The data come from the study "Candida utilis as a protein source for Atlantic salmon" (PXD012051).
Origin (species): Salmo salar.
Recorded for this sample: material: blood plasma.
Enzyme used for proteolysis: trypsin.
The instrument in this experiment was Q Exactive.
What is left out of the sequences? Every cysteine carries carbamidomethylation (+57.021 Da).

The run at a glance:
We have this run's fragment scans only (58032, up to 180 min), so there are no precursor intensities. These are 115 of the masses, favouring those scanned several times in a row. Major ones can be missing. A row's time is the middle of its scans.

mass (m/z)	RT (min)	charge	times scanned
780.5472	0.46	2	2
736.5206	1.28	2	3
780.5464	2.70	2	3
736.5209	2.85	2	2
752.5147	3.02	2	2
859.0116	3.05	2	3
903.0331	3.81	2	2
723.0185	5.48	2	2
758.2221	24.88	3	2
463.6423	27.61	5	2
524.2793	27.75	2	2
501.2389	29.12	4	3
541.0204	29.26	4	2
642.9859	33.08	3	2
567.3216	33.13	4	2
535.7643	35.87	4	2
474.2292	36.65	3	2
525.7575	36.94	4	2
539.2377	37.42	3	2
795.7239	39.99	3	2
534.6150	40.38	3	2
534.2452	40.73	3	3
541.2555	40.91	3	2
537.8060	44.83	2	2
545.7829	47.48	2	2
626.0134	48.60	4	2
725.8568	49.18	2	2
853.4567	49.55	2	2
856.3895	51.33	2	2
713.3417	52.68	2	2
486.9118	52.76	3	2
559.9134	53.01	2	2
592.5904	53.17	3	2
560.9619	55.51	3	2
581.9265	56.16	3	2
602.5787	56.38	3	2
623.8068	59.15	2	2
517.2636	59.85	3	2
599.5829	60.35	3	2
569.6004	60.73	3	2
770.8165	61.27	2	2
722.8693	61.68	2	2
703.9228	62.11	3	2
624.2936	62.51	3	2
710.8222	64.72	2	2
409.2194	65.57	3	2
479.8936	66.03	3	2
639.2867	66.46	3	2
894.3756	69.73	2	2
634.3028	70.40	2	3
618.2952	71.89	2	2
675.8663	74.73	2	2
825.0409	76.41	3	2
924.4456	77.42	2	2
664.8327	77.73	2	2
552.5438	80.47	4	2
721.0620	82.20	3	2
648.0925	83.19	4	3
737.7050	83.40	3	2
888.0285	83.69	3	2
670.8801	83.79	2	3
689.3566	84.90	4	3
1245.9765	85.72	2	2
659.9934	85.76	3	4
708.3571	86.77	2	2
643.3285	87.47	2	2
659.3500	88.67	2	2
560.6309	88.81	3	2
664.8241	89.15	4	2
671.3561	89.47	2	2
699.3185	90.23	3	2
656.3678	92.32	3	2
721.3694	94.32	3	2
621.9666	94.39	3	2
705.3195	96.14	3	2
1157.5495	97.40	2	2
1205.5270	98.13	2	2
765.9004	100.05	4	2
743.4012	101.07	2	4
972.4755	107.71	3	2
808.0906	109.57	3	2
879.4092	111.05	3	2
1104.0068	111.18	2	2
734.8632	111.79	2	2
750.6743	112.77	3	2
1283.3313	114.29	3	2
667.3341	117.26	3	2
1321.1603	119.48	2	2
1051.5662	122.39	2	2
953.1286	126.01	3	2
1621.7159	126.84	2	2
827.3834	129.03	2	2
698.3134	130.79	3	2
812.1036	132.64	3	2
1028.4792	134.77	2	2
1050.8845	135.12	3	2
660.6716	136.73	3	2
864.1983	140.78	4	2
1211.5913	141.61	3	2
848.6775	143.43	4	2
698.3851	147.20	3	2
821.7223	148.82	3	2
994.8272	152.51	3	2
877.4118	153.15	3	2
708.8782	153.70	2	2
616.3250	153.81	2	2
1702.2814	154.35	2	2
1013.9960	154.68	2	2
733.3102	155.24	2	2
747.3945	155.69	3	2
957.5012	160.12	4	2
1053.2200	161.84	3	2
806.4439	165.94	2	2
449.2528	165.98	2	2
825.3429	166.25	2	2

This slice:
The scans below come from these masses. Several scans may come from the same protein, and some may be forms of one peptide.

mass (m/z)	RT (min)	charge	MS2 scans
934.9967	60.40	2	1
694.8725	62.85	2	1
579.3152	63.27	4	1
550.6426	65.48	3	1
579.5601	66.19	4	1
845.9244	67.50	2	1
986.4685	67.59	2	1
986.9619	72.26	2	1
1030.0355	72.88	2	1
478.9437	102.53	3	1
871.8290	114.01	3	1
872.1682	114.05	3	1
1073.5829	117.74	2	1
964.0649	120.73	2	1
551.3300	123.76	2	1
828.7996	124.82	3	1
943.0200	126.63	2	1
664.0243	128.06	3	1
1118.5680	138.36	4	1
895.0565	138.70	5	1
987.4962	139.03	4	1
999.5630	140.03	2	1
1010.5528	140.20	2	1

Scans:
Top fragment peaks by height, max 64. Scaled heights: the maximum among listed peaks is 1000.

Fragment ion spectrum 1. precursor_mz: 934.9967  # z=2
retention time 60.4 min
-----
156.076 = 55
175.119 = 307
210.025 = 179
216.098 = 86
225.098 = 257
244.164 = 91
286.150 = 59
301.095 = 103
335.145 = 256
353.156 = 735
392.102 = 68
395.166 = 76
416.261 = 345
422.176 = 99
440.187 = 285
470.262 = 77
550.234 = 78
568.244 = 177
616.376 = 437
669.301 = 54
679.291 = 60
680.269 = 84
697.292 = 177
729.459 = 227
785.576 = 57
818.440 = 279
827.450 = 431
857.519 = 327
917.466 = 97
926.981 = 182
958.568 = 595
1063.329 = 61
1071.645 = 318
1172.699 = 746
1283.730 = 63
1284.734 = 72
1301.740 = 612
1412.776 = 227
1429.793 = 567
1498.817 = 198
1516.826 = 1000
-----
First choice: TNHSQETLTQITVLQR
Reliability: 99%
From: Leucine-rich repeat-containing protein DDB_G0290503 isoform X1 (LOC106569441, A0ABM3CUI0)
Peak assignments: 175.119 is y1; 216.098 is b2; 225.098 is int HS; 286.150 is y2-NH3; 335.145 is b3-H2O; 353.156 is b3; 416.261 is y3; 422.176 is b4-H2O; 440.187 is b4; 550.234 is b5-H2O; 568.244 is b5; 616.376 is y5; 680.269 is b6-NH3; 697.292 is b6; 729.459 is y6; 818.440 is y14-H2O²⁺; 827.450 is y14²⁺; 857.519 is y7; 958.568 is y8; 1071.645 is y9; 1172.699 is y10; 1283.730 is y11-H2O; 1284.734 is y11-H2O+i; 1301.740 is y11; 1412.776 is y12-NH3; 1429.793 is y12; 1498.817 is y13-H2O; 1516.826 is y13

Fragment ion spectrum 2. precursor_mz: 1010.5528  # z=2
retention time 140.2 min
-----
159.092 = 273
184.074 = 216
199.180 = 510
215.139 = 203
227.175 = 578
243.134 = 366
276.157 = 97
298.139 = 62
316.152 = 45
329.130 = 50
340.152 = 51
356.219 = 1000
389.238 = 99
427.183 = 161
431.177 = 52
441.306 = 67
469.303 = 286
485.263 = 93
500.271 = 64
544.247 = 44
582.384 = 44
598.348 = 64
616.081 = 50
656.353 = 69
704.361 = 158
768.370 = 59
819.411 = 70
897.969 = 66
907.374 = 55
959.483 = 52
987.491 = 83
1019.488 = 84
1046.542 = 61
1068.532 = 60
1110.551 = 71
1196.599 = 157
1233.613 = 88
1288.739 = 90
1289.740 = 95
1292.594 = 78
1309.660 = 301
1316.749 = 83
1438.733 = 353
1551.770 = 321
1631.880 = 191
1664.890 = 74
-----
First choice: unassigned

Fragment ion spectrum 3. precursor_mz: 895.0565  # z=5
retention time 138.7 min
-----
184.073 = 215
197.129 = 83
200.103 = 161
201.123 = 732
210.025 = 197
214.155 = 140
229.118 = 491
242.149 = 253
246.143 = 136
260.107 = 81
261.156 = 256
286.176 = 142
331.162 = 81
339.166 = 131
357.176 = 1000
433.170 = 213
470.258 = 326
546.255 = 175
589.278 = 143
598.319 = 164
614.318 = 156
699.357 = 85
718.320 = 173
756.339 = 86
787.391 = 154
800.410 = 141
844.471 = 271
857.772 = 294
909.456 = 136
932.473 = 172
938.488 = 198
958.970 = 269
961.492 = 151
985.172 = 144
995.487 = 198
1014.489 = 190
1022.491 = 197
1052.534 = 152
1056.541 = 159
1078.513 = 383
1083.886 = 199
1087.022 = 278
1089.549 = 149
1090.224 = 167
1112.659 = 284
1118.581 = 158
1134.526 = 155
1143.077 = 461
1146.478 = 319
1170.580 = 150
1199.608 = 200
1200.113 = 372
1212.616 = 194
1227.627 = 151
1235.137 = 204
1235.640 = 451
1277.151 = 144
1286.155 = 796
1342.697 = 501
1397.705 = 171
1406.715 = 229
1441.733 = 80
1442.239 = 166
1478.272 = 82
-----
First choice: DLQIQTTQQMQTTAAQITALLQQVQ(deam)DKEDEIDRVQAENK
Reliability: 45%
Alternative assignments: DLQIQTTQQMQTTAAQITALLQ(deam)QVQDKEDEIDRVQAENK (25%); DLQIQTTQQMQTTAAQITALLQQ(deam)VQDKEDEIDRVQAENK (5%); DLQIQTTQQMQTTAAQITALLQQVQDKEDEIDRVQAENK with an M+1 precursor (5%)
From: Leucine-rich repeat-containing protein DDB_G0290503 isoform X1 (LOC106569441, A0ABM3CUI0)
Peak assignments for the first candidate: 200.103 is int AQ; 201.123 is a2; 214.155 is int LQ-CO; 229.118 is b2; 242.149 is int LQ; 260.107 is int QM; 261.156 is y2; 286.176 is int ITA; 331.162 is int QTT; 339.166 is b3-H2O; 357.176 is b3; 470.258 is b4; 598.319 is b5; 699.357 is b6; 787.391 is y13²⁺; 800.410 is b7; 844.471 is y7; 857.772 is y22³⁺; 958.970 is y16²⁺; 1014.489 is y17-NH3²⁺; 1056.541 is b9; 1078.513 is y18-NH3²⁺; 1087.022 is y18²⁺; 1200.113 is y20²⁺; 1235.640 is y21²⁺; 1277.151 is y22-H2O²⁺; 1286.155 is y22²⁺; 1342.697 is y23²⁺; 1397.705 is y24-H2O²⁺; 1406.715 is y24²⁺; 1442.239 is y25²⁺

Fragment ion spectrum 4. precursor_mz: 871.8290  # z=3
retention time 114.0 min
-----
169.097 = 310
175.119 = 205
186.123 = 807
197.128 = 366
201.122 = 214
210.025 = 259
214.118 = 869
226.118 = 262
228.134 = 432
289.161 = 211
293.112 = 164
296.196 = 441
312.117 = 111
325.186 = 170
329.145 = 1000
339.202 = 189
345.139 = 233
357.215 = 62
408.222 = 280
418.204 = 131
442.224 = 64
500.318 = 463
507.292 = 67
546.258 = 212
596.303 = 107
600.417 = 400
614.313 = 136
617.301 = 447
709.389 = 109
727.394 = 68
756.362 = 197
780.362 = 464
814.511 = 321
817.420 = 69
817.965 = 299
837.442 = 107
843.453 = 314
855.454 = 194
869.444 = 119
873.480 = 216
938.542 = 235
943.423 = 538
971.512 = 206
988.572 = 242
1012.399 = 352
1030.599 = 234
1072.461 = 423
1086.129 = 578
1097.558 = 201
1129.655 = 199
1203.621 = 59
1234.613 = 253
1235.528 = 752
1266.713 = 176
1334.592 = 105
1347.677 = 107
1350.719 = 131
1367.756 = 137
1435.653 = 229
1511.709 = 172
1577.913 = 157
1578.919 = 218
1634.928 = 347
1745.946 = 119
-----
First choice: NVDLPVVLQGPITHVTDVDAILRK with an M+1 precursor
Reliability: 99%
From: Leucine-rich repeat-containing protein DDB_G0290503 isoform X1 (LOC106569441, A0ABM3CUI0)
Peak assignments: 186.123 is a2; 214.118 is b2; 296.196 is int PVV; 312.117 is b3-NH3; 329.145 is b3; 442.224 is b4; 600.417 is y5; 814.511 is y7; 817.965 is y15²⁺; 873.480 is y16-NH3²⁺; 938.542 is y17²⁺; 1030.599 is y9; 1086.129 is y20²⁺; 1129.655 is y10; 1266.713 is y11; 1350.719 is y12-NH3; 1367.756 is y12; 1577.913 is y14; 1578.919 is y14+i; 1634.928 is y15; 1745.946 is y16-NH3

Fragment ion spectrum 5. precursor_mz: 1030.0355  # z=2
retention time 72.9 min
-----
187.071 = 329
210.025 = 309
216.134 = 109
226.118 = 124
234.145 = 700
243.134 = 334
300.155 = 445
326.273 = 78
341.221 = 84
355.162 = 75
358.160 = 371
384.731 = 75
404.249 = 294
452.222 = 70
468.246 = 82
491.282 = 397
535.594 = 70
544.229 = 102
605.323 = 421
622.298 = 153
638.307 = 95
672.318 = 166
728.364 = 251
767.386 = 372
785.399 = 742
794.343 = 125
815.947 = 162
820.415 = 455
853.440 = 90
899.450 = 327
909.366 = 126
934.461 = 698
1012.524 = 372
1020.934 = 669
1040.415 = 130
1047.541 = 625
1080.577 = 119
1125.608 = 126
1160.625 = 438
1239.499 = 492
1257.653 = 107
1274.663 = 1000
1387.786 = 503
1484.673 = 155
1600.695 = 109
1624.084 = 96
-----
First choice: GELEDKINLLNSQNSGISK
Reliability: 99%
From: Leucine-rich repeat-containing protein DDB_G0290503 isoform X1 (LOC106569441, A0ABM3CUI0)
Peak assignments: 187.071 is b2; 216.134 is y2-H2O; 234.145 is y2; 243.134 is int EL; 300.155 is b3; 358.160 is int LED; 404.249 is y4; 491.282 is y5; 544.229 is b5; 605.323 is y6; 672.318 is b6; 767.386 is b7-H2O; 785.399 is b7; 815.947 is y15²⁺; 820.415 is y8; 899.450 is b8; 934.461 is y9; 1012.524 is b9; 1047.541 is y10; 1125.608 is b10; 1160.625 is y11; 1257.653 is y12-NH3; 1274.663 is y12

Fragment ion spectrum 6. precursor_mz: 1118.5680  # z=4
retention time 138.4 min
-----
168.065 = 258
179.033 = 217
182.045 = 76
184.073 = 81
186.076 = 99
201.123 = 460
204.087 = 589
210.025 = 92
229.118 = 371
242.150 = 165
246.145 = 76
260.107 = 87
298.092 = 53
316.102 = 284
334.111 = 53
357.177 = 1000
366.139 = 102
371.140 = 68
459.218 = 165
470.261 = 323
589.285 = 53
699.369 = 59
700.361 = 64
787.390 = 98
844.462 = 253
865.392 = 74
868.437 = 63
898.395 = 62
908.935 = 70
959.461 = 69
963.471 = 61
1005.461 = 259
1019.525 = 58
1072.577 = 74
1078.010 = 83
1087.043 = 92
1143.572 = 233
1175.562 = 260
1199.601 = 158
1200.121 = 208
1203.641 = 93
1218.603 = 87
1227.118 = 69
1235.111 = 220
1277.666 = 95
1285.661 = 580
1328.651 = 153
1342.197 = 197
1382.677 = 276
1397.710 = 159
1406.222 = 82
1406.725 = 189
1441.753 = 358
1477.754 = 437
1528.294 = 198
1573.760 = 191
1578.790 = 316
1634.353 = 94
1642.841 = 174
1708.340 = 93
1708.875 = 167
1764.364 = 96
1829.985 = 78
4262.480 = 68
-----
First choice: DLQIQTTQQMQTTAAQ(deam)ITALLQQVQDKEDEIDRVQAENK
Reliability: 70%
Alternative assignments: DLQIQTTQQMQTTAAQITALLQQVQDKEDEIDRVQAENK with an M+1 precursor (10%)
The extra dalton could be deamidation or an isotope peak.
From: Leucine-rich repeat-containing protein DDB_G0290503 isoform X1 (LOC106569441, A0ABM3CUI0), if the peptide is right
Peak assignments for the first candidate: 201.123 is a2; 229.118 is b2; 242.150 is int LQ; 260.107 is int QM; 357.177 is b3; 459.218 is int QTTQ; 470.261 is b4; 589.285 is y5; 699.369 is b6; 787.390 is y13²⁺; 844.462 is y7; 908.935 is y15²⁺; 1072.577 is y9; 1078.010 is y18-NH3²⁺; 1199.601 is y20²⁺; 1235.111 is y21²⁺; 1285.661 is y22²⁺; 1342.197 is y23²⁺; 1397.710 is y24-H2O²⁺; 1406.725 is y24²⁺; 1477.754 is y26²⁺; 1528.294 is y27²⁺; 1573.760 is y13; 1578.790 is y28²⁺; 1634.353 is y29-NH3²⁺; 1642.841 is y29²⁺; 1708.340 is y30²⁺

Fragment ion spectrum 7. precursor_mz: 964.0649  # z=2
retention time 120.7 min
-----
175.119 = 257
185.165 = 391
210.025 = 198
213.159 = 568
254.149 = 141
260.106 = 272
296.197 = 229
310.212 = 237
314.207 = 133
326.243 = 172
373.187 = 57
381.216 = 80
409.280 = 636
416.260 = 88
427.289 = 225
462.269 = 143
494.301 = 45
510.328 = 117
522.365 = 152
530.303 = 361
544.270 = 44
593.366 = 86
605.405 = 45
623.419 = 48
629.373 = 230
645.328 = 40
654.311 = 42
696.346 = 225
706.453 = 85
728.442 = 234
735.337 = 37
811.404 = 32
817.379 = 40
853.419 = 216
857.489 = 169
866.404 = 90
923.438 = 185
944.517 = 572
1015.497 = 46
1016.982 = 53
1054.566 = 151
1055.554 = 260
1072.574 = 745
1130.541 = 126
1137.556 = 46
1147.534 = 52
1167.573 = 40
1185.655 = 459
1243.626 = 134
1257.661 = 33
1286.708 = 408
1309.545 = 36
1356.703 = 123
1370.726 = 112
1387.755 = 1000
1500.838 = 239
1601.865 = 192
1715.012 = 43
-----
First choice: LVLTITTLQSEVVNLQR
Reliability: 99%
From: Leucine-rich repeat-containing protein DDB_G0290503 isoform X1 (LOC106569441, A0ABM3CUI0)
Peak assignments: 175.119 is y1; 185.165 is a2; 213.159 is b2; 296.197 is int VLT-H2O; 314.207 is int VLT; 326.243 is b3; 409.280 is b4-H2O; 416.260 is y3; 427.289 is b4; 522.365 is b5-H2O; 530.303 is y4; 623.419 is b6-H2O; 629.373 is y5; 728.442 is y6; 857.489 is y7; 944.517 is y8; 1054.566 is y9-H2O; 1055.554 is y9-NH3; 1072.574 is y9; 1185.655 is y10; 1286.708 is y11; 1370.726 is y12-NH3; 1387.755 is y12; 1500.838 is y13

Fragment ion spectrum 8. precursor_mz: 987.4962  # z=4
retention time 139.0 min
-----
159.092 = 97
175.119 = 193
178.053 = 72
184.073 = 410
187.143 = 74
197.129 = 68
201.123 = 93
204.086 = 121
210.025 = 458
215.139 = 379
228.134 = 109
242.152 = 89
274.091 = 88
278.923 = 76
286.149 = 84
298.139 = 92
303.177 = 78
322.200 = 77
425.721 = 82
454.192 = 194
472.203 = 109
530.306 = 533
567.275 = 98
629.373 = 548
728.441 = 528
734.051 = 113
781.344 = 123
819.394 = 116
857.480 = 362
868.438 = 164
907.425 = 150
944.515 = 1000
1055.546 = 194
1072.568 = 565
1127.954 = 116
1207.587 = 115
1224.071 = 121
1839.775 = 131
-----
Relative to scan 7, the neutral mass is about 2019.84 Da heavier. The peaks in common include scan 7's y1, y4, y5, y6, y7, y8 and y9.
First choice: ELNDLTAEMEDKADDDSKLVLTITTLQSEVVNLQR
Reliability: 90%
From: Leucine-rich repeat-containing protein DDB_G0290503 isoform X1 (LOC106569441, A0ABM3CUI0)
Peak assignments: 175.119 is y1; 215.139 is a2; 228.134 is int LN; 242.152 is int LQ; 286.149 is y2-NH3; 303.177 is y2; 454.192 is b4-H2O; 472.203 is b4; 530.306 is y4; 567.275 is b5-H2O; 629.373 is y5; 728.441 is y6; 857.480 is y7; 944.515 is y8; 1055.546 is y9-NH3; 1072.568 is y9; 1224.071 is b22²⁺

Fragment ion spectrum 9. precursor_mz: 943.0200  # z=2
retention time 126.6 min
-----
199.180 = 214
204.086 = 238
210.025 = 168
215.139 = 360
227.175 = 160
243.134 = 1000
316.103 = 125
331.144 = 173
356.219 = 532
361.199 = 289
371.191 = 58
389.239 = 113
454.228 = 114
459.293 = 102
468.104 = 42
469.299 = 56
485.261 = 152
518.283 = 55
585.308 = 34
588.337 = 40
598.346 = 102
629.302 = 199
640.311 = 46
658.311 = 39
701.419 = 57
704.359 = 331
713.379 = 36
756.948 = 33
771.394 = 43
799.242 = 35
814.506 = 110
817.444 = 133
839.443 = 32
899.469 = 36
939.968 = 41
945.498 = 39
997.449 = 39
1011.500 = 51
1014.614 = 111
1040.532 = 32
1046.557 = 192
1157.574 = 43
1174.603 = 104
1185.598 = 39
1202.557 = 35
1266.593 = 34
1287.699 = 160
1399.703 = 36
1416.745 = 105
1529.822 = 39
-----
First choice: LEIIELQTQIWELEK
Reliability: 99%
From: Leucine-rich repeat-containing protein DDB_G0290503 isoform X1 (LOC106569441, A0ABM3CUI0)
Peak assignments: 199.180 is int II-CO; 215.139 is a2; 227.175 is int II; 243.134 is b2; 356.219 is b3; 371.191 is int ELQ; 389.239 is y3; 469.299 is b4; 485.261 is int EIIE; 518.283 is y4; 598.346 is b5; 704.359 is y5; 817.444 is y6; 945.498 is y7; 1046.557 is y8; 1157.574 is y9-NH3; 1174.603 is y9; 1287.699 is y10; 1399.703 is y11-NH3; 1416.745 is y11; 1529.822 is y12

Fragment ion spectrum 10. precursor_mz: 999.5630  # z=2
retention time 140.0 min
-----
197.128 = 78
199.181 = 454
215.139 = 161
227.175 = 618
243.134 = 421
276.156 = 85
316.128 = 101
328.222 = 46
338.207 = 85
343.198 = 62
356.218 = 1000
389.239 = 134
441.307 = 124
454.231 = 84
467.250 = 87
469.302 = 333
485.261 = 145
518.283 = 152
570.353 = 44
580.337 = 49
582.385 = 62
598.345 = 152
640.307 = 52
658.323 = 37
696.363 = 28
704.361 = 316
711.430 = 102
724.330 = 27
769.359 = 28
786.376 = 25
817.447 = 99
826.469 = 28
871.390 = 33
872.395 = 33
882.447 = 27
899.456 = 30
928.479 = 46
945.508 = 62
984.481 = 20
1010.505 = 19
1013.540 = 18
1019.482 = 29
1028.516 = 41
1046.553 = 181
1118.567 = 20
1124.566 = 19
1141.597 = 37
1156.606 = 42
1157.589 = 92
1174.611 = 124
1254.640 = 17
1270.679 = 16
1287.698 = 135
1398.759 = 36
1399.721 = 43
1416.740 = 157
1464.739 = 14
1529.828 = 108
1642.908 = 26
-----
Against scan 9, this peptide measures about 113.09 Da heavier. Recurring here: scan 9's y5, y6, y7, y8, y9, y10, y11 and y12. Shifted by that mass: that scan's b2 to 356.218 (b3 here), b3 to 469.302 (b4 here), b4 to 582.385 (b5 here), b5 to 711.430 (b6 here).
First choice: ILEIIELQTQIWELEK
Reliability: 99%
From: Leucine-rich repeat-containing protein DDB_G0290503 isoform X1 (LOC106569441, A0ABM3CUI0)
Peak assignments: 199.181 is a2; 215.139 is int LE-CO; 227.175 is b2; 243.134 is int LE; 276.156 is y2; 316.128 is int WE; 328.222 is a3; 338.207 is b3-H2O; 343.198 is int LQT; 356.218 is b3; 389.239 is y3; 441.307 is a4; 469.302 is b4; 485.261 is int EIIE; 518.283 is y4; 582.385 is b5; 704.361 is y5; 711.430 is b6; 817.447 is y6; 928.479 is y7-NH3; 945.508 is y7; 1046.553 is y8; 1156.606 is y9-H2O; 1157.589 is y9-NH3; 1174.611 is y9; 1270.679 is y10-NH3; 1287.698 is y10; 1399.721 is y11-NH3; 1416.740 is y11; 1529.828 is y12; 1642.908 is y13

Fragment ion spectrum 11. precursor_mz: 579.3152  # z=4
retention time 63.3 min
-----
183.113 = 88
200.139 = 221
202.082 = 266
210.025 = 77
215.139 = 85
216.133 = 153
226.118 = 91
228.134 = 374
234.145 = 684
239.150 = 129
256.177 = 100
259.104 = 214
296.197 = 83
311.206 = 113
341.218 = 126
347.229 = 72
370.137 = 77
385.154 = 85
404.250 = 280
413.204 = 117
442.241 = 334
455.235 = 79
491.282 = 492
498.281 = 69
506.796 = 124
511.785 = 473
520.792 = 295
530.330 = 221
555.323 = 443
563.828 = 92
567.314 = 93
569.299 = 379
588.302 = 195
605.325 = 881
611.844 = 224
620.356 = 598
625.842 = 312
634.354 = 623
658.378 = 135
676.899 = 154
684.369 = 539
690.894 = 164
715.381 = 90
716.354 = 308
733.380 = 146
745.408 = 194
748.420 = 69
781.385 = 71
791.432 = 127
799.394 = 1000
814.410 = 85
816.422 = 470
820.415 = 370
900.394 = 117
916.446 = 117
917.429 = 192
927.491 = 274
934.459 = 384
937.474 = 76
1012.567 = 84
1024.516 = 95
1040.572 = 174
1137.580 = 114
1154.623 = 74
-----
Relative to scan 5, this peptide measures about 255.18 Da heavier. Shared peaks include that scan's y2, y4, y5, y6, y8 and y9. Shifted by that mass: that scan's b2 to 442.241 (b4 here), b3 to 555.323 (b5 here), b5 to 799.394 (b7 here), b6 to 927.491 (b8 here), b7 to 1040.572 (b9 here).
First choice: VRGELEDKINLLNSQNSGISK
Reliability: 99%
From: Leucine-rich repeat-containing protein DDB_G0290503 isoform X1 (LOC106569441, A0ABM3CUI0)
Peak assignments: 200.139 is int IN-CO; 202.082 is int NS; 216.133 is y2-H2O; 228.134 is int IN; 234.145 is y2; 239.150 is b2-NH3; 256.177 is b2; 259.104 is int NSG; 341.218 is int INL; 347.229 is y3; 404.250 is y4; 442.241 is b4; 491.282 is y5; 511.785 is b9-H2O²⁺; 520.792 is b9²⁺; 555.323 is b5; 569.299 is b10-NH3²⁺; 588.302 is y6-NH3; 605.325 is y6; 625.842 is b11-NH3²⁺; 634.354 is b11²⁺; 684.369 is b6; 690.894 is b12²⁺; 716.354 is y7-NH3; 733.380 is y7; 781.385 is b7-H2O; 791.432 is b14²⁺; 799.394 is b7; 820.415 is y8; 916.446 is y9-H2O; 917.429 is y9-NH3; 927.491 is b8; 934.459 is y9; 1040.572 is b9; 1137.580 is b10-NH3; 1154.623 is b10

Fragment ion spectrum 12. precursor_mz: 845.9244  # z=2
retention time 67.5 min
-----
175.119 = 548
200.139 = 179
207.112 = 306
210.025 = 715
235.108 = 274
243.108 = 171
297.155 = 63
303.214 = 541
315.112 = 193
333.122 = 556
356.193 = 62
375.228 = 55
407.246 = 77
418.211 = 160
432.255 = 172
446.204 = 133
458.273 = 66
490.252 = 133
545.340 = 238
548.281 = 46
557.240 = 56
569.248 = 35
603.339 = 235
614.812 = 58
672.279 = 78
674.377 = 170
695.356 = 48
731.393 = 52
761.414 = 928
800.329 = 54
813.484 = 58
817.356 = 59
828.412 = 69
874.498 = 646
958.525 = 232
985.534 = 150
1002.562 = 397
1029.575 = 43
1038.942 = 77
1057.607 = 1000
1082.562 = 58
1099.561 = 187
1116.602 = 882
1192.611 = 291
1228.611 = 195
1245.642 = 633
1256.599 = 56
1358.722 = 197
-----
First choice: MSNLENQISEIEKR
Reliability: 99%
From: Leucine-rich repeat-containing protein DDB_G0290503 isoform X1 (LOC106569441, A0ABM3CUI0)
Peak assignments: 175.119 is y1; 243.108 is int NQ; 303.214 is y2; 315.112 is b3-H2O; 333.122 is b3; 356.193 is int NQI; 418.211 is a4; 432.255 is y3; 446.204 is b4; 545.340 is y4; 557.240 is b5-H2O; 614.812 is y10-NH3²⁺; 674.377 is y5; 761.414 is y6; 800.329 is b7-NH3; 817.356 is b7; 874.498 is y7; 985.534 is y8-NH3; 1002.562 is y8; 1099.561 is y9-NH3; 1116.602 is y9; 1228.611 is y10-NH3; 1245.642 is y10; 1358.722 is y11

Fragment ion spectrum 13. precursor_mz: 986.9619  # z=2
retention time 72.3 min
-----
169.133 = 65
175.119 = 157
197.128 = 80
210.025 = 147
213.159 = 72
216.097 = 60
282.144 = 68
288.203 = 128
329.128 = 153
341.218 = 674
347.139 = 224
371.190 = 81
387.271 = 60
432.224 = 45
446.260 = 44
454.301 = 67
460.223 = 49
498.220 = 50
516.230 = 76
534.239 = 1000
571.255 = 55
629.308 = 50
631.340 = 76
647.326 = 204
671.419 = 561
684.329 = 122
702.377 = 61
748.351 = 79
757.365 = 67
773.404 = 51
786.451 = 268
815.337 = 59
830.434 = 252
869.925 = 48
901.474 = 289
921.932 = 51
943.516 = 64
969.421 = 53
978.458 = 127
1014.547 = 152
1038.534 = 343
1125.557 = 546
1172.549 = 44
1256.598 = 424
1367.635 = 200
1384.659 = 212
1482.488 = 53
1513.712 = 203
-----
First choice: MSQLEQMSHDN(deam)GNLVLR
Reliability: 99%
From: Leucine-rich repeat-containing protein DDB_G0290503 isoform X1 (LOC106569441, A0ABM3CUI0)
Peak assignments: 175.119 is y1; 213.159 is int LV; 216.097 is int SQ; 288.203 is y2; 329.128 is b3-H2O; 347.139 is b3; 371.190 is int QLE; 387.271 is y3; 460.223 is b4; 571.255 is b5-H2O; 671.419 is y6; 684.329 is y12-NH3²⁺; 748.351 is y13-H2O²⁺; 757.365 is y13²⁺; 786.451 is y7; 901.474 is y8; 978.458 is prec-NH3²⁺; 1038.534 is y9; 1125.557 is y10; 1256.598 is y11; 1367.635 is y12-NH3; 1384.659 is y12; 1513.712 is y13

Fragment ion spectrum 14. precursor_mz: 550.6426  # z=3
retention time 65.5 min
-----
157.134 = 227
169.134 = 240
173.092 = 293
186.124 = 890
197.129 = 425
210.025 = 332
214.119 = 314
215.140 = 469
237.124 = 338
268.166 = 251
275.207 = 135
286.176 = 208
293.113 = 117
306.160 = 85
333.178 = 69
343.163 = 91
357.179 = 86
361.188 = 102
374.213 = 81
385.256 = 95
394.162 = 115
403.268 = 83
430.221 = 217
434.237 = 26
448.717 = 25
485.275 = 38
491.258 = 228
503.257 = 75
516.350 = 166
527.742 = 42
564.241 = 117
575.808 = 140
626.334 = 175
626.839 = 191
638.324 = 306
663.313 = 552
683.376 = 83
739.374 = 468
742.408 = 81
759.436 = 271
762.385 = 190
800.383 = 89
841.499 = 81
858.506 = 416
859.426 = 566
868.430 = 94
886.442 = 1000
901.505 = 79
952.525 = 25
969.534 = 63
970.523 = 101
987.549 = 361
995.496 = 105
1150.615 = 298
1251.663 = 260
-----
First choice: ITALTYEVNELQKK
Reliability: 99%
From: Leucine-rich repeat-containing protein DDB_G0290503 isoform X1 (LOC106569441, A0ABM3CUI0)
Peak assignments: 197.129 is b2-H2O; 215.140 is b2; 268.166 is b3-H2O; 275.207 is y2; 286.176 is b3; 343.163 is int EVN; 357.179 is int NEL; 385.256 is y3-H2O; 394.162 is int TYE; 403.268 is y3; 485.275 is y8-H2O²⁺; 516.350 is y4; 575.808 is y9²⁺; 626.334 is y10²⁺; 626.839 is y10²⁺+i; 742.408 is y6-NH3; 759.436 is y6; 858.506 is y7; 969.534 is y8-H2O; 970.523 is y8-NH3; 987.549 is y8; 1150.615 is y9; 1251.663 is y10

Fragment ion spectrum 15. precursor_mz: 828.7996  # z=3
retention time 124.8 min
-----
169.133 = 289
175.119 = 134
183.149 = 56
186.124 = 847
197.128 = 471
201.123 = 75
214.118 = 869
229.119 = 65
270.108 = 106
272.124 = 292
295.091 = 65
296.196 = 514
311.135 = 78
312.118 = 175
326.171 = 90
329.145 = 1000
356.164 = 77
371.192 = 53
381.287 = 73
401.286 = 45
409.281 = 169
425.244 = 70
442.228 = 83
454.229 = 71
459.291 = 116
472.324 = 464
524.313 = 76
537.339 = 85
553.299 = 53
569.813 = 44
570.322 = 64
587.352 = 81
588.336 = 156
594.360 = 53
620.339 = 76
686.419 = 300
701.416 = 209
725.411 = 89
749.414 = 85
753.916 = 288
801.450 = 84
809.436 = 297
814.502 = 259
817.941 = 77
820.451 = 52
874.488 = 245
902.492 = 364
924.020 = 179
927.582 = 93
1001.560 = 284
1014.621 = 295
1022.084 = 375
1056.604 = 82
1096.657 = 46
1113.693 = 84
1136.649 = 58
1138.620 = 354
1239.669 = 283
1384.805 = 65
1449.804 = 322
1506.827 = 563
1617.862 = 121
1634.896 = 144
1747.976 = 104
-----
First choice: NVDLPVVLQGPITHVTDVDAILR
Reliability: 99%
From: Leucine-rich repeat-containing protein DDB_G0290503 isoform X1 (LOC106569441, A0ABM3CUI0)
Peak assignments: 169.133 is int PV-CO; 175.119 is y1; 186.124 is a2; 197.128 is int PV; 201.123 is int VT; 214.118 is b2; 229.119 is int DL; 296.196 is int PVV; 311.135 is b3-H2O; 312.118 is b3-NH3; 326.171 is int DLP; 329.145 is b3; 401.286 is y3; 409.281 is int LPVV; 442.228 is b4; 472.324 is y4; 537.339 is int PVVLQ; 569.813 is y10²⁺; 570.322 is y5-NH3; 587.352 is y5; 594.360 is int PVVLQG; 620.339 is y11²⁺; 686.419 is y6; 725.411 is y13²⁺; 753.916 is y14²⁺; 801.450 is y7; 809.436 is y15-NH3²⁺; 817.941 is y15²⁺; 874.488 is y16²⁺; 902.492 is y8; 924.020 is y17²⁺; 1001.560 is y9; 1022.084 is y19²⁺; 1138.620 is y10; 1239.669 is y11; 1449.804 is y13; 1506.827 is y14; 1617.862 is y15-NH3; 1634.896 is y15; 1747.976 is y16

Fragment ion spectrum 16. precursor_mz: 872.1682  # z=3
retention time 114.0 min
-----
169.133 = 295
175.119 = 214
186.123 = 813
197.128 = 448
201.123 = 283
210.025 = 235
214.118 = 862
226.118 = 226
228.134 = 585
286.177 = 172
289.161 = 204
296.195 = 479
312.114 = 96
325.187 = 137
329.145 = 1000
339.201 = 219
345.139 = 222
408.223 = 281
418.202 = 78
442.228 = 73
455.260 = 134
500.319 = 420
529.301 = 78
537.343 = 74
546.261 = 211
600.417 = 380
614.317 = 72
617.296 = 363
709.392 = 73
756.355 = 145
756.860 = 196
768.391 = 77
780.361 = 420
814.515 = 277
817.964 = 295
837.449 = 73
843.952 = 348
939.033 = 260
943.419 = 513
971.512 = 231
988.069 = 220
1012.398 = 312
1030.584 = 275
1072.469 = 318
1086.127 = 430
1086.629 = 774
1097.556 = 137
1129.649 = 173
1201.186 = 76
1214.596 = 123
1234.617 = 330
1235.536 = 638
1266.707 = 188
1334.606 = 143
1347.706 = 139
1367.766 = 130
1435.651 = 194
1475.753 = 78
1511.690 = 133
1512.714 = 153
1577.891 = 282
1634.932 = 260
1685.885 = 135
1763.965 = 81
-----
First choice: NVDLPVVLQGPITHVTDVDAILRK with an M+2 precursor
Reliability: 99%
From: Leucine-rich repeat-containing protein DDB_G0290503 isoform X1 (LOC106569441, A0ABM3CUI0)
Peak assignments: 186.123 is a2; 214.118 is b2; 296.195 is int PVV; 312.114 is b3-NH3; 329.145 is b3; 442.228 is b4; 600.417 is y5; 814.515 is y7; 817.964 is y15²⁺; 988.069 is y18²⁺; 1030.584 is y9; 1086.127 is y20²⁺; 1086.629 is y20²⁺+i; 1129.649 is y10; 1266.707 is y11; 1367.766 is y12; 1577.891 is y14; 1634.932 is y15

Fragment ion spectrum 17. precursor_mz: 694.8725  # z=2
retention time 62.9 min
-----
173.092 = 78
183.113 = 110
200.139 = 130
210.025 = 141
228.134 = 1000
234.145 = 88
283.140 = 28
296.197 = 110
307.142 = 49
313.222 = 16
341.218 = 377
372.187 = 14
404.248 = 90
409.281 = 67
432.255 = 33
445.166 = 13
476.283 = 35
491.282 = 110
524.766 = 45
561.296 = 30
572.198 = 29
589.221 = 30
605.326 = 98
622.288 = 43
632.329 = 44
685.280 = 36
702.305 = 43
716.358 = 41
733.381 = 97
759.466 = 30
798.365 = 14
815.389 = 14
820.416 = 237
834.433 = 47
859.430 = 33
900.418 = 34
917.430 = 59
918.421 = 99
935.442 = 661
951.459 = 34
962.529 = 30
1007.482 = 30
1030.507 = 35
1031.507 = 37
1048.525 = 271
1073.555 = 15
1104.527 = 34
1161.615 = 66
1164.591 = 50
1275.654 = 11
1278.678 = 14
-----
Against scan 5, the neutral mass is about 670.33 Da lighter. The peaks in common include scan 5's y2, y4, y5, y6 and y8.
First choice: INLLN(deam)SQNSGISK
Reliability: 99%
From: Leucine-rich repeat-containing protein DDB_G0290503 isoform X1 (LOC106569441, A0ABM3CUI0)
Peak assignments: 200.139 is a2; 228.134 is b2; 234.145 is y2; 313.222 is a3; 341.218 is b3; 372.187 is int NSGI; 404.248 is y4; 445.166 is int N(deam)SQN; 491.282 is y5; 524.766 is y10²⁺; 605.326 is y6; 716.358 is y7-NH3; 733.381 is y7; 820.416 is y8; 917.430 is y9-H2O; 918.421 is y9-NH3; 935.442 is y9; 1030.507 is y10-H2O; 1031.507 is y10-NH3; 1048.525 is y10; 1161.615 is y11; 1275.654 is y12

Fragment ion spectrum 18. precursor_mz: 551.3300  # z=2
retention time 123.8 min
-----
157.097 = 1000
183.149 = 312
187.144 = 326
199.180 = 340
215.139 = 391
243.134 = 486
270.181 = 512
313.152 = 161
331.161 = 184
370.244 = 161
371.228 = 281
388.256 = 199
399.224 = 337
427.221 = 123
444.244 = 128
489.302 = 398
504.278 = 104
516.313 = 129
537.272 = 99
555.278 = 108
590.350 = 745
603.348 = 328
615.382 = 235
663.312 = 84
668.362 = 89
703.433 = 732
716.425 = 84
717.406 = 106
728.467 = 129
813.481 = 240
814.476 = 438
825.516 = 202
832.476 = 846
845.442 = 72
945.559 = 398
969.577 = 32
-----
First choice: (carb)-IIELTTQLK
Reliability: 90%
From: Leucine-rich repeat-containing protein DDB_G0290503 isoform X1 (LOC106569441, A0ABM3CUI0)
Peak assignments: 157.097 is b1; 187.144 is int LT-CO; 215.139 is int LT; 243.134 is int IE; 270.181 is b2; 313.152 is int TTQ-H2O; 331.161 is int TTQ; 370.244 is y3-H2O; 371.228 is a3; 388.256 is y3; 399.224 is b3; 444.244 is int LTTQ; 489.302 is y4; 590.350 is y5; 703.433 is y6; 832.476 is y7; 945.559 is y8

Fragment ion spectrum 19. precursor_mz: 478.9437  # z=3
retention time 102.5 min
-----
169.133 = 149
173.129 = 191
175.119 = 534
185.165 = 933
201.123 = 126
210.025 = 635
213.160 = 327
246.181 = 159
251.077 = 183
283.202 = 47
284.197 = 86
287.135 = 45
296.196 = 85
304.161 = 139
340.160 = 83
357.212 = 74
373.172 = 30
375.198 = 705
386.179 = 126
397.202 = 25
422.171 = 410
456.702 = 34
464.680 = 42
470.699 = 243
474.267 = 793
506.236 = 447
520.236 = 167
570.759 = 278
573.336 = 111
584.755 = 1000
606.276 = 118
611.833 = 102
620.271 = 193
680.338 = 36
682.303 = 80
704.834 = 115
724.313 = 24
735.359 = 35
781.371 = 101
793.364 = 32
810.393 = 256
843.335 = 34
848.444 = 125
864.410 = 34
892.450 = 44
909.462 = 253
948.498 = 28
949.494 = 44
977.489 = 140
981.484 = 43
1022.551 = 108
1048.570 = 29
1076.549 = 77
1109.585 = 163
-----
First choice: LVLSIVALNDEVK with a sodium ion in place of a proton (+21.982 Da); the site is not settled
Reliability: 90%
From: Leucine-rich repeat-containing protein DDB_G0290503 isoform X1 (LOC106569441, A0ABM3CUI0)
Peak assignments: 185.165 is a2; 213.160 is b2; 246.181 is y2; 284.197 is int IVA; 397.202 is y3; 611.833 is y11²⁺; 793.364 is y7-NH3; 810.393 is y7; 892.450 is y8-NH3; 909.462 is y8; 1022.551 is y9; 1109.585 is y10

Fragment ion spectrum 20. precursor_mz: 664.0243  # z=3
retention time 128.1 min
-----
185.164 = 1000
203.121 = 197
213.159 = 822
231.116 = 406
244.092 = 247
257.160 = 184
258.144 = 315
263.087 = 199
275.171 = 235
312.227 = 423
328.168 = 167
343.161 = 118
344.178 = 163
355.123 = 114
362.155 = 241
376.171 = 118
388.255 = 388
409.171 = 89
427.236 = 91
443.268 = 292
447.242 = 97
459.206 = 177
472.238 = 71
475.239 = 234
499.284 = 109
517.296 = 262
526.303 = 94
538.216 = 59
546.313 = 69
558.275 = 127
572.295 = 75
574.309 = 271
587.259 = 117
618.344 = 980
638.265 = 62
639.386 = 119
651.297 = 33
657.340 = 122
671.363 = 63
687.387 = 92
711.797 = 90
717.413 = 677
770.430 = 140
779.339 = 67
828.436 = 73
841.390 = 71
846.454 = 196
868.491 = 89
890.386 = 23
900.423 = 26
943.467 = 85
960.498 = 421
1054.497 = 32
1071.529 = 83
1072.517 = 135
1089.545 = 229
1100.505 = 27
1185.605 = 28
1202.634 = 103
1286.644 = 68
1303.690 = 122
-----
First choice: IVVMMITLENEVTELQK
Reliability: 99%
From: Leucine-rich repeat-containing protein DDB_G0290503 isoform X1 (LOC106569441, A0ABM3CUI0)
Peak assignments: 185.164 is a2; 203.121 is int VM-CO; 213.159 is b2; 231.116 is int VM; 244.092 is int EN; 257.160 is y2-H2O; 258.144 is y2-NH3; 263.087 is int MM; 275.171 is y2; 312.227 is b3; 343.161 is int NEV; 362.155 is int VMM; 376.171 is int MMI; 388.255 is y3; 443.268 is b4; 459.206 is int EVTE; 472.238 is y8-NH3²⁺; 475.239 is int VMMI; 499.284 is y4-H2O; 517.296 is y4; 546.313 is a5; 574.309 is b5; 618.344 is y5; 687.387 is b6; 717.413 is y6; 770.430 is b7-H2O; 846.454 is y7; 943.467 is y8-NH3; 960.498 is y8; 1071.529 is y9-H2O; 1072.517 is y9-NH3; 1089.545 is y9; 1185.605 is y10-NH3; 1202.634 is y10; 1286.644 is y11-NH3

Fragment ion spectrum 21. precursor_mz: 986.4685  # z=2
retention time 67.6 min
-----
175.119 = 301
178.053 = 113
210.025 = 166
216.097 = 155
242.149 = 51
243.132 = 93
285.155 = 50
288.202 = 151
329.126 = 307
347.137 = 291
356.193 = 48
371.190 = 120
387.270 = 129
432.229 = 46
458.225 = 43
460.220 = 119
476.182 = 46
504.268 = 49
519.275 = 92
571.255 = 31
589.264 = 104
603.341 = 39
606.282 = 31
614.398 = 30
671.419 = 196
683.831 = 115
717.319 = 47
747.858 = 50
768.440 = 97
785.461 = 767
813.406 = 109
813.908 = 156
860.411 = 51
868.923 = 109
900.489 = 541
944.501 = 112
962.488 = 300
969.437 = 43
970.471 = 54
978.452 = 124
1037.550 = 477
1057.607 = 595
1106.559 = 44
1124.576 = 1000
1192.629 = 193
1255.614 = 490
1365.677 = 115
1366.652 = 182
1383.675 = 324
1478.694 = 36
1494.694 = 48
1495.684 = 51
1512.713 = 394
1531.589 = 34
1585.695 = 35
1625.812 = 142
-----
Relative to scan 13, the neutral mass is about 0.99 Da lighter. The peaks in common include scan 13's b3, b4, y1, y2, y3 and y6. Moved by the same mass: scan 13's y7 to 785.461, y8 to 900.489, y9 to 1037.550, y10 to 1124.576, y11 to 1255.614.
First choice: MSQLEQMSHDNGNLVLR
Reliability: 99%
From: Leucine-rich repeat-containing protein DDB_G0290503 isoform X1 (LOC106569441, A0ABM3CUI0)
Peak assignments: 175.119 is y1; 216.097 is int SQ; 242.149 is int QL; 243.132 is int LE; 285.155 is int GNL; 288.202 is y2; 329.126 is b3-H2O; 347.137 is b3; 371.190 is int QLE; 387.270 is y3; 432.229 is a4; 458.225 is int SQLE; 460.220 is b4; 476.182 is int EQMS; 519.275 is y9²⁺; 571.255 is b5-H2O; 589.264 is b5; 614.398 is y5; 671.419 is y6; 683.831 is y12-NH3²⁺; 717.319 is b6; 747.858 is y13-H2O²⁺; 768.440 is y7-NH3; 785.461 is y7; 813.406 is y14²⁺; 813.908 is y14²⁺+i; 868.923 is y15-NH3²⁺; 900.489 is y8; 1037.550 is y9; 1106.559 is y10-H2O; 1124.576 is y10; 1255.614 is y11; 1365.677 is y12-H2O; 1366.652 is y12-NH3; 1383.675 is y12; 1494.694 is y13-H2O; 1495.684 is y13-NH3; 1512.713 is y13; 1625.812 is y14

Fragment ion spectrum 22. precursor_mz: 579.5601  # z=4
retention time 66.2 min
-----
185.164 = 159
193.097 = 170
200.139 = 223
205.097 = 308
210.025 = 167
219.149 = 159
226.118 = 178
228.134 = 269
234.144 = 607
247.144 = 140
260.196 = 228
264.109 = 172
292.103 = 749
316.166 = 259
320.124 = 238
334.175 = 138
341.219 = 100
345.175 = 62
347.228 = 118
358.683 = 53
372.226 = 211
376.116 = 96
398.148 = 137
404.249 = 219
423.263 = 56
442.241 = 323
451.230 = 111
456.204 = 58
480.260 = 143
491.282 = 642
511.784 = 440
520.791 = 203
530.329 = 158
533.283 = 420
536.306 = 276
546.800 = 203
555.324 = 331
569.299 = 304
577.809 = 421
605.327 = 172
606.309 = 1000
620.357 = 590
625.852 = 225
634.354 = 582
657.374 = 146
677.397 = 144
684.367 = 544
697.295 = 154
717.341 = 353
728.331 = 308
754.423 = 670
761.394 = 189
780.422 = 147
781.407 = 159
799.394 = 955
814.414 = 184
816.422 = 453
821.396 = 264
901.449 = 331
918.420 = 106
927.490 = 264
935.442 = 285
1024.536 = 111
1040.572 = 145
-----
Against scan 11, the neutral mass is about 0.98 Da heavier. The peaks in common include scan 11's b8, b9, b9²⁺, b11²⁺, y2, y3, y4 and y5. Moved by the same mass: scan 11's y6 to 606.309, y8 to 821.396, y9 to 935.442.
First choice: VRGELEDKINLLNSQN(deam)SGISK
Reliability: 95%
From: Leucine-rich repeat-containing protein DDB_G0290503 isoform X1 (LOC106569441, A0ABM3CUI0)
Peak assignments: 200.139 is int IN-CO; 228.134 is int IN; 234.144 is y2; 334.175 is b6-NH3²⁺; 341.219 is int INL; 345.175 is int SGIS; 347.228 is y3; 358.683 is y7-H2O²⁺; 404.249 is y4; 442.241 is b4; 491.282 is y5; 511.784 is b9-H2O²⁺; 520.791 is b9²⁺; 555.324 is b5; 569.299 is b10-NH3²⁺; 577.809 is b10²⁺; 606.309 is y6; 634.354 is b11²⁺; 684.367 is b6; 717.341 is y7-NH3; 799.394 is b7; 821.396 is y8; 918.420 is y9-NH3; 927.490 is b8; 935.442 is y9; 1040.572 is b9

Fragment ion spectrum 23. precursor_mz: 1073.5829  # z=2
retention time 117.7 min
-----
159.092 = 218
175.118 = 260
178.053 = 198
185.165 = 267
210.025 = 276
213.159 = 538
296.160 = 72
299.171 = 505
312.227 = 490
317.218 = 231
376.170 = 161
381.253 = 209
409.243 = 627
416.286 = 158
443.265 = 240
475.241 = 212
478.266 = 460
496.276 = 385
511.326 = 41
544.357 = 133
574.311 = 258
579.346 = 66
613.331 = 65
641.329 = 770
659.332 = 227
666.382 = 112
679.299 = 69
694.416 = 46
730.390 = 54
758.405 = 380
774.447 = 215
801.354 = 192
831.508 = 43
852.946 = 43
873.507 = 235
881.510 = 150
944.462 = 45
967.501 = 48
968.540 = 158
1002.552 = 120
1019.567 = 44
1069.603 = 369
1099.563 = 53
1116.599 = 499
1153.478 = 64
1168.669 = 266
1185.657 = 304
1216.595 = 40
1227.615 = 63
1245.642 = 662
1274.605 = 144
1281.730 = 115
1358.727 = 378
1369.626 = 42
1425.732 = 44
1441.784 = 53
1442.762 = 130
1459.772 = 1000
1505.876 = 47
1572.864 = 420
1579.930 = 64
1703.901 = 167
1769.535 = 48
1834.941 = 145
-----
Against scan 20, the neutral mass is about 156.10 Da heavier. Shared peaks include scan 20's b2, b3, b4 and b5. Moved by the same mass: that scan's y3 to 544.357 (y4 here), y5 to 774.447 (y6 here), y6 to 873.507 (y7 here), y7 to 1002.552 (y8 here), y8 to 1116.599 (y9 here).
First choice: IVVMMITLENEVTELQKR
Reliability: 99%
From: Leucine-rich repeat-containing protein DDB_G0290503 isoform X1 (LOC106569441, A0ABM3CUI0)
Peak assignments: 175.118 is y1; 185.165 is a2; 213.159 is b2; 312.227 is b3; 376.170 is int MMI; 443.265 is b4; 475.241 is int VMMI; 544.357 is y4; 574.311 is b5; 730.390 is y12²⁺; 774.447 is y6; 873.507 is y7; 967.501 is y16²⁺; 1002.552 is y8; 1099.563 is y9-NH3; 1116.599 is y9; 1245.642 is y10; 1358.727 is y11; 1442.762 is y12-NH3; 1459.772 is y12; 1572.864 is y13; 1703.901 is y14; 1834.941 is y15

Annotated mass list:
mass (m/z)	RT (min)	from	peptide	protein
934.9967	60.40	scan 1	TNHSQETLTQITVLQR	Leucine-rich repeat-containing protein DDB_G0290503 isoform X1 (A0ABM3CUI0)
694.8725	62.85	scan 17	INLLN(deam)SQNSGISK	Leucine-rich repeat-containing protein DDB_G0290503 isoform X1 (A0ABM3CUI0)
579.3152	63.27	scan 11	VRGELEDKINLLNSQNSGISK	Leucine-rich repeat-containing protein DDB_G0290503 isoform X1 (A0ABM3CUI0)
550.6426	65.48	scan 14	ITALTYEVNELQKK	Leucine-rich repeat-containing protein DDB_G0290503 isoform X1 (A0ABM3CUI0)
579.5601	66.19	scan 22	VRGELEDKINLLNSQN(deam)SGISK	Leucine-rich repeat-containing protein DDB_G0290503 isoform X1 (A0ABM3CUI0)
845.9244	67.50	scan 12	MSNLENQISEIEKR	Leucine-rich repeat-containing protein DDB_G0290503 isoform X1 (A0ABM3CUI0)
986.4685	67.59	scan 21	MSQLEQMSHDNGNLVLR	Leucine-rich repeat-containing protein DDB_G0290503 isoform X1 (A0ABM3CUI0)
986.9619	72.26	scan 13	MSQLEQMSHDN(deam)GNLVLR	Leucine-rich repeat-containing protein DDB_G0290503 isoform X1 (A0ABM3CUI0)
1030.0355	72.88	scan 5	GELEDKINLLNSQNSGISK	Leucine-rich repeat-containing protein DDB_G0290503 isoform X1 (A0ABM3CUI0)
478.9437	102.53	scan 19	LVLSIVALNDEVK with a sodium ion in place of a proton (+21.982 Da) (unlocalised)	Leucine-rich repeat-containing protein DDB_G0290503 isoform X1 (A0ABM3CUI0)
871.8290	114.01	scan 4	NVDLPVVLQGPITHVTDVDAILRK with an M+1 precursor	Leucine-rich repeat-containing protein DDB_G0290503 isoform X1 (A0ABM3CUI0)
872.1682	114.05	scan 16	NVDLPVVLQGPITHVTDVDAILRK with an M+2 precursor	Leucine-rich repeat-containing protein DDB_G0290503 isoform X1 (A0ABM3CUI0)
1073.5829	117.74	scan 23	IVVMMITLENEVTELQKR	Leucine-rich repeat-containing protein DDB_G0290503 isoform X1 (A0ABM3CUI0)
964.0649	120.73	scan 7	LVLTITTLQSEVVNLQR	Leucine-rich repeat-containing protein DDB_G0290503 isoform X1 (A0ABM3CUI0)
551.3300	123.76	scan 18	(carb)-IIELTTQLK	Leucine-rich repeat-containing protein DDB_G0290503 isoform X1 (A0ABM3CUI0)
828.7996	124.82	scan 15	NVDLPVVLQGPITHVTDVDAILR	Leucine-rich repeat-containing protein DDB_G0290503 isoform X1 (A0ABM3CUI0)
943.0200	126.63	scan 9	LEIIELQTQIWELEK	Leucine-rich repeat-containing protein DDB_G0290503 isoform X1 (A0ABM3CUI0)
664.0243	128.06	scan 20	IVVMMITLENEVTELQK	Leucine-rich repeat-containing protein DDB_G0290503 isoform X1 (A0ABM3CUI0)
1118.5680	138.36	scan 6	DLQIQTTQQMQTTAAQ(deam)ITALLQQVQDKEDEIDRVQAENK (uncertain)	Leucine-rich repeat-containing protein DDB_G0290503 isoform X1 (A0ABM3CUI0), if the peptide is right
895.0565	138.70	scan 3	DLQIQTTQQMQTTAAQITALLQQVQ(deam)DKEDEIDRVQAENK (modification uncertain)	Leucine-rich repeat-containing protein DDB_G0290503 isoform X1 (A0ABM3CUI0)
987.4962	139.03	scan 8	ELNDLTAEMEDKADDDSKLVLTITTLQSEVVNLQR	Leucine-rich repeat-containing protein DDB_G0290503 isoform X1 (A0ABM3CUI0)
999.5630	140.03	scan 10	ILEIIELQTQIWELEK	Leucine-rich repeat-containing protein DDB_G0290503 isoform X1 (A0ABM3CUI0)
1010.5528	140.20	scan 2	unassigned	-

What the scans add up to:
- Scans 1, 3, 4, 5, 7, 8, 9, 10, 11, 12, 13, 14, 15, 16, 17, 18, 19, 20, 21, 22 and 23: 18 peptides of Leucine-rich repeat-containing protein DDB_G0290503 isoform X1 (LOC106569441, A0ABM3CUI0). These scans cover residues 43-66, 149-179, 220-251, 272-289, 404-442, 465-498, 576-610, 650-663 and 676-684 of its 2322 residues. Scan 6 may belong here too.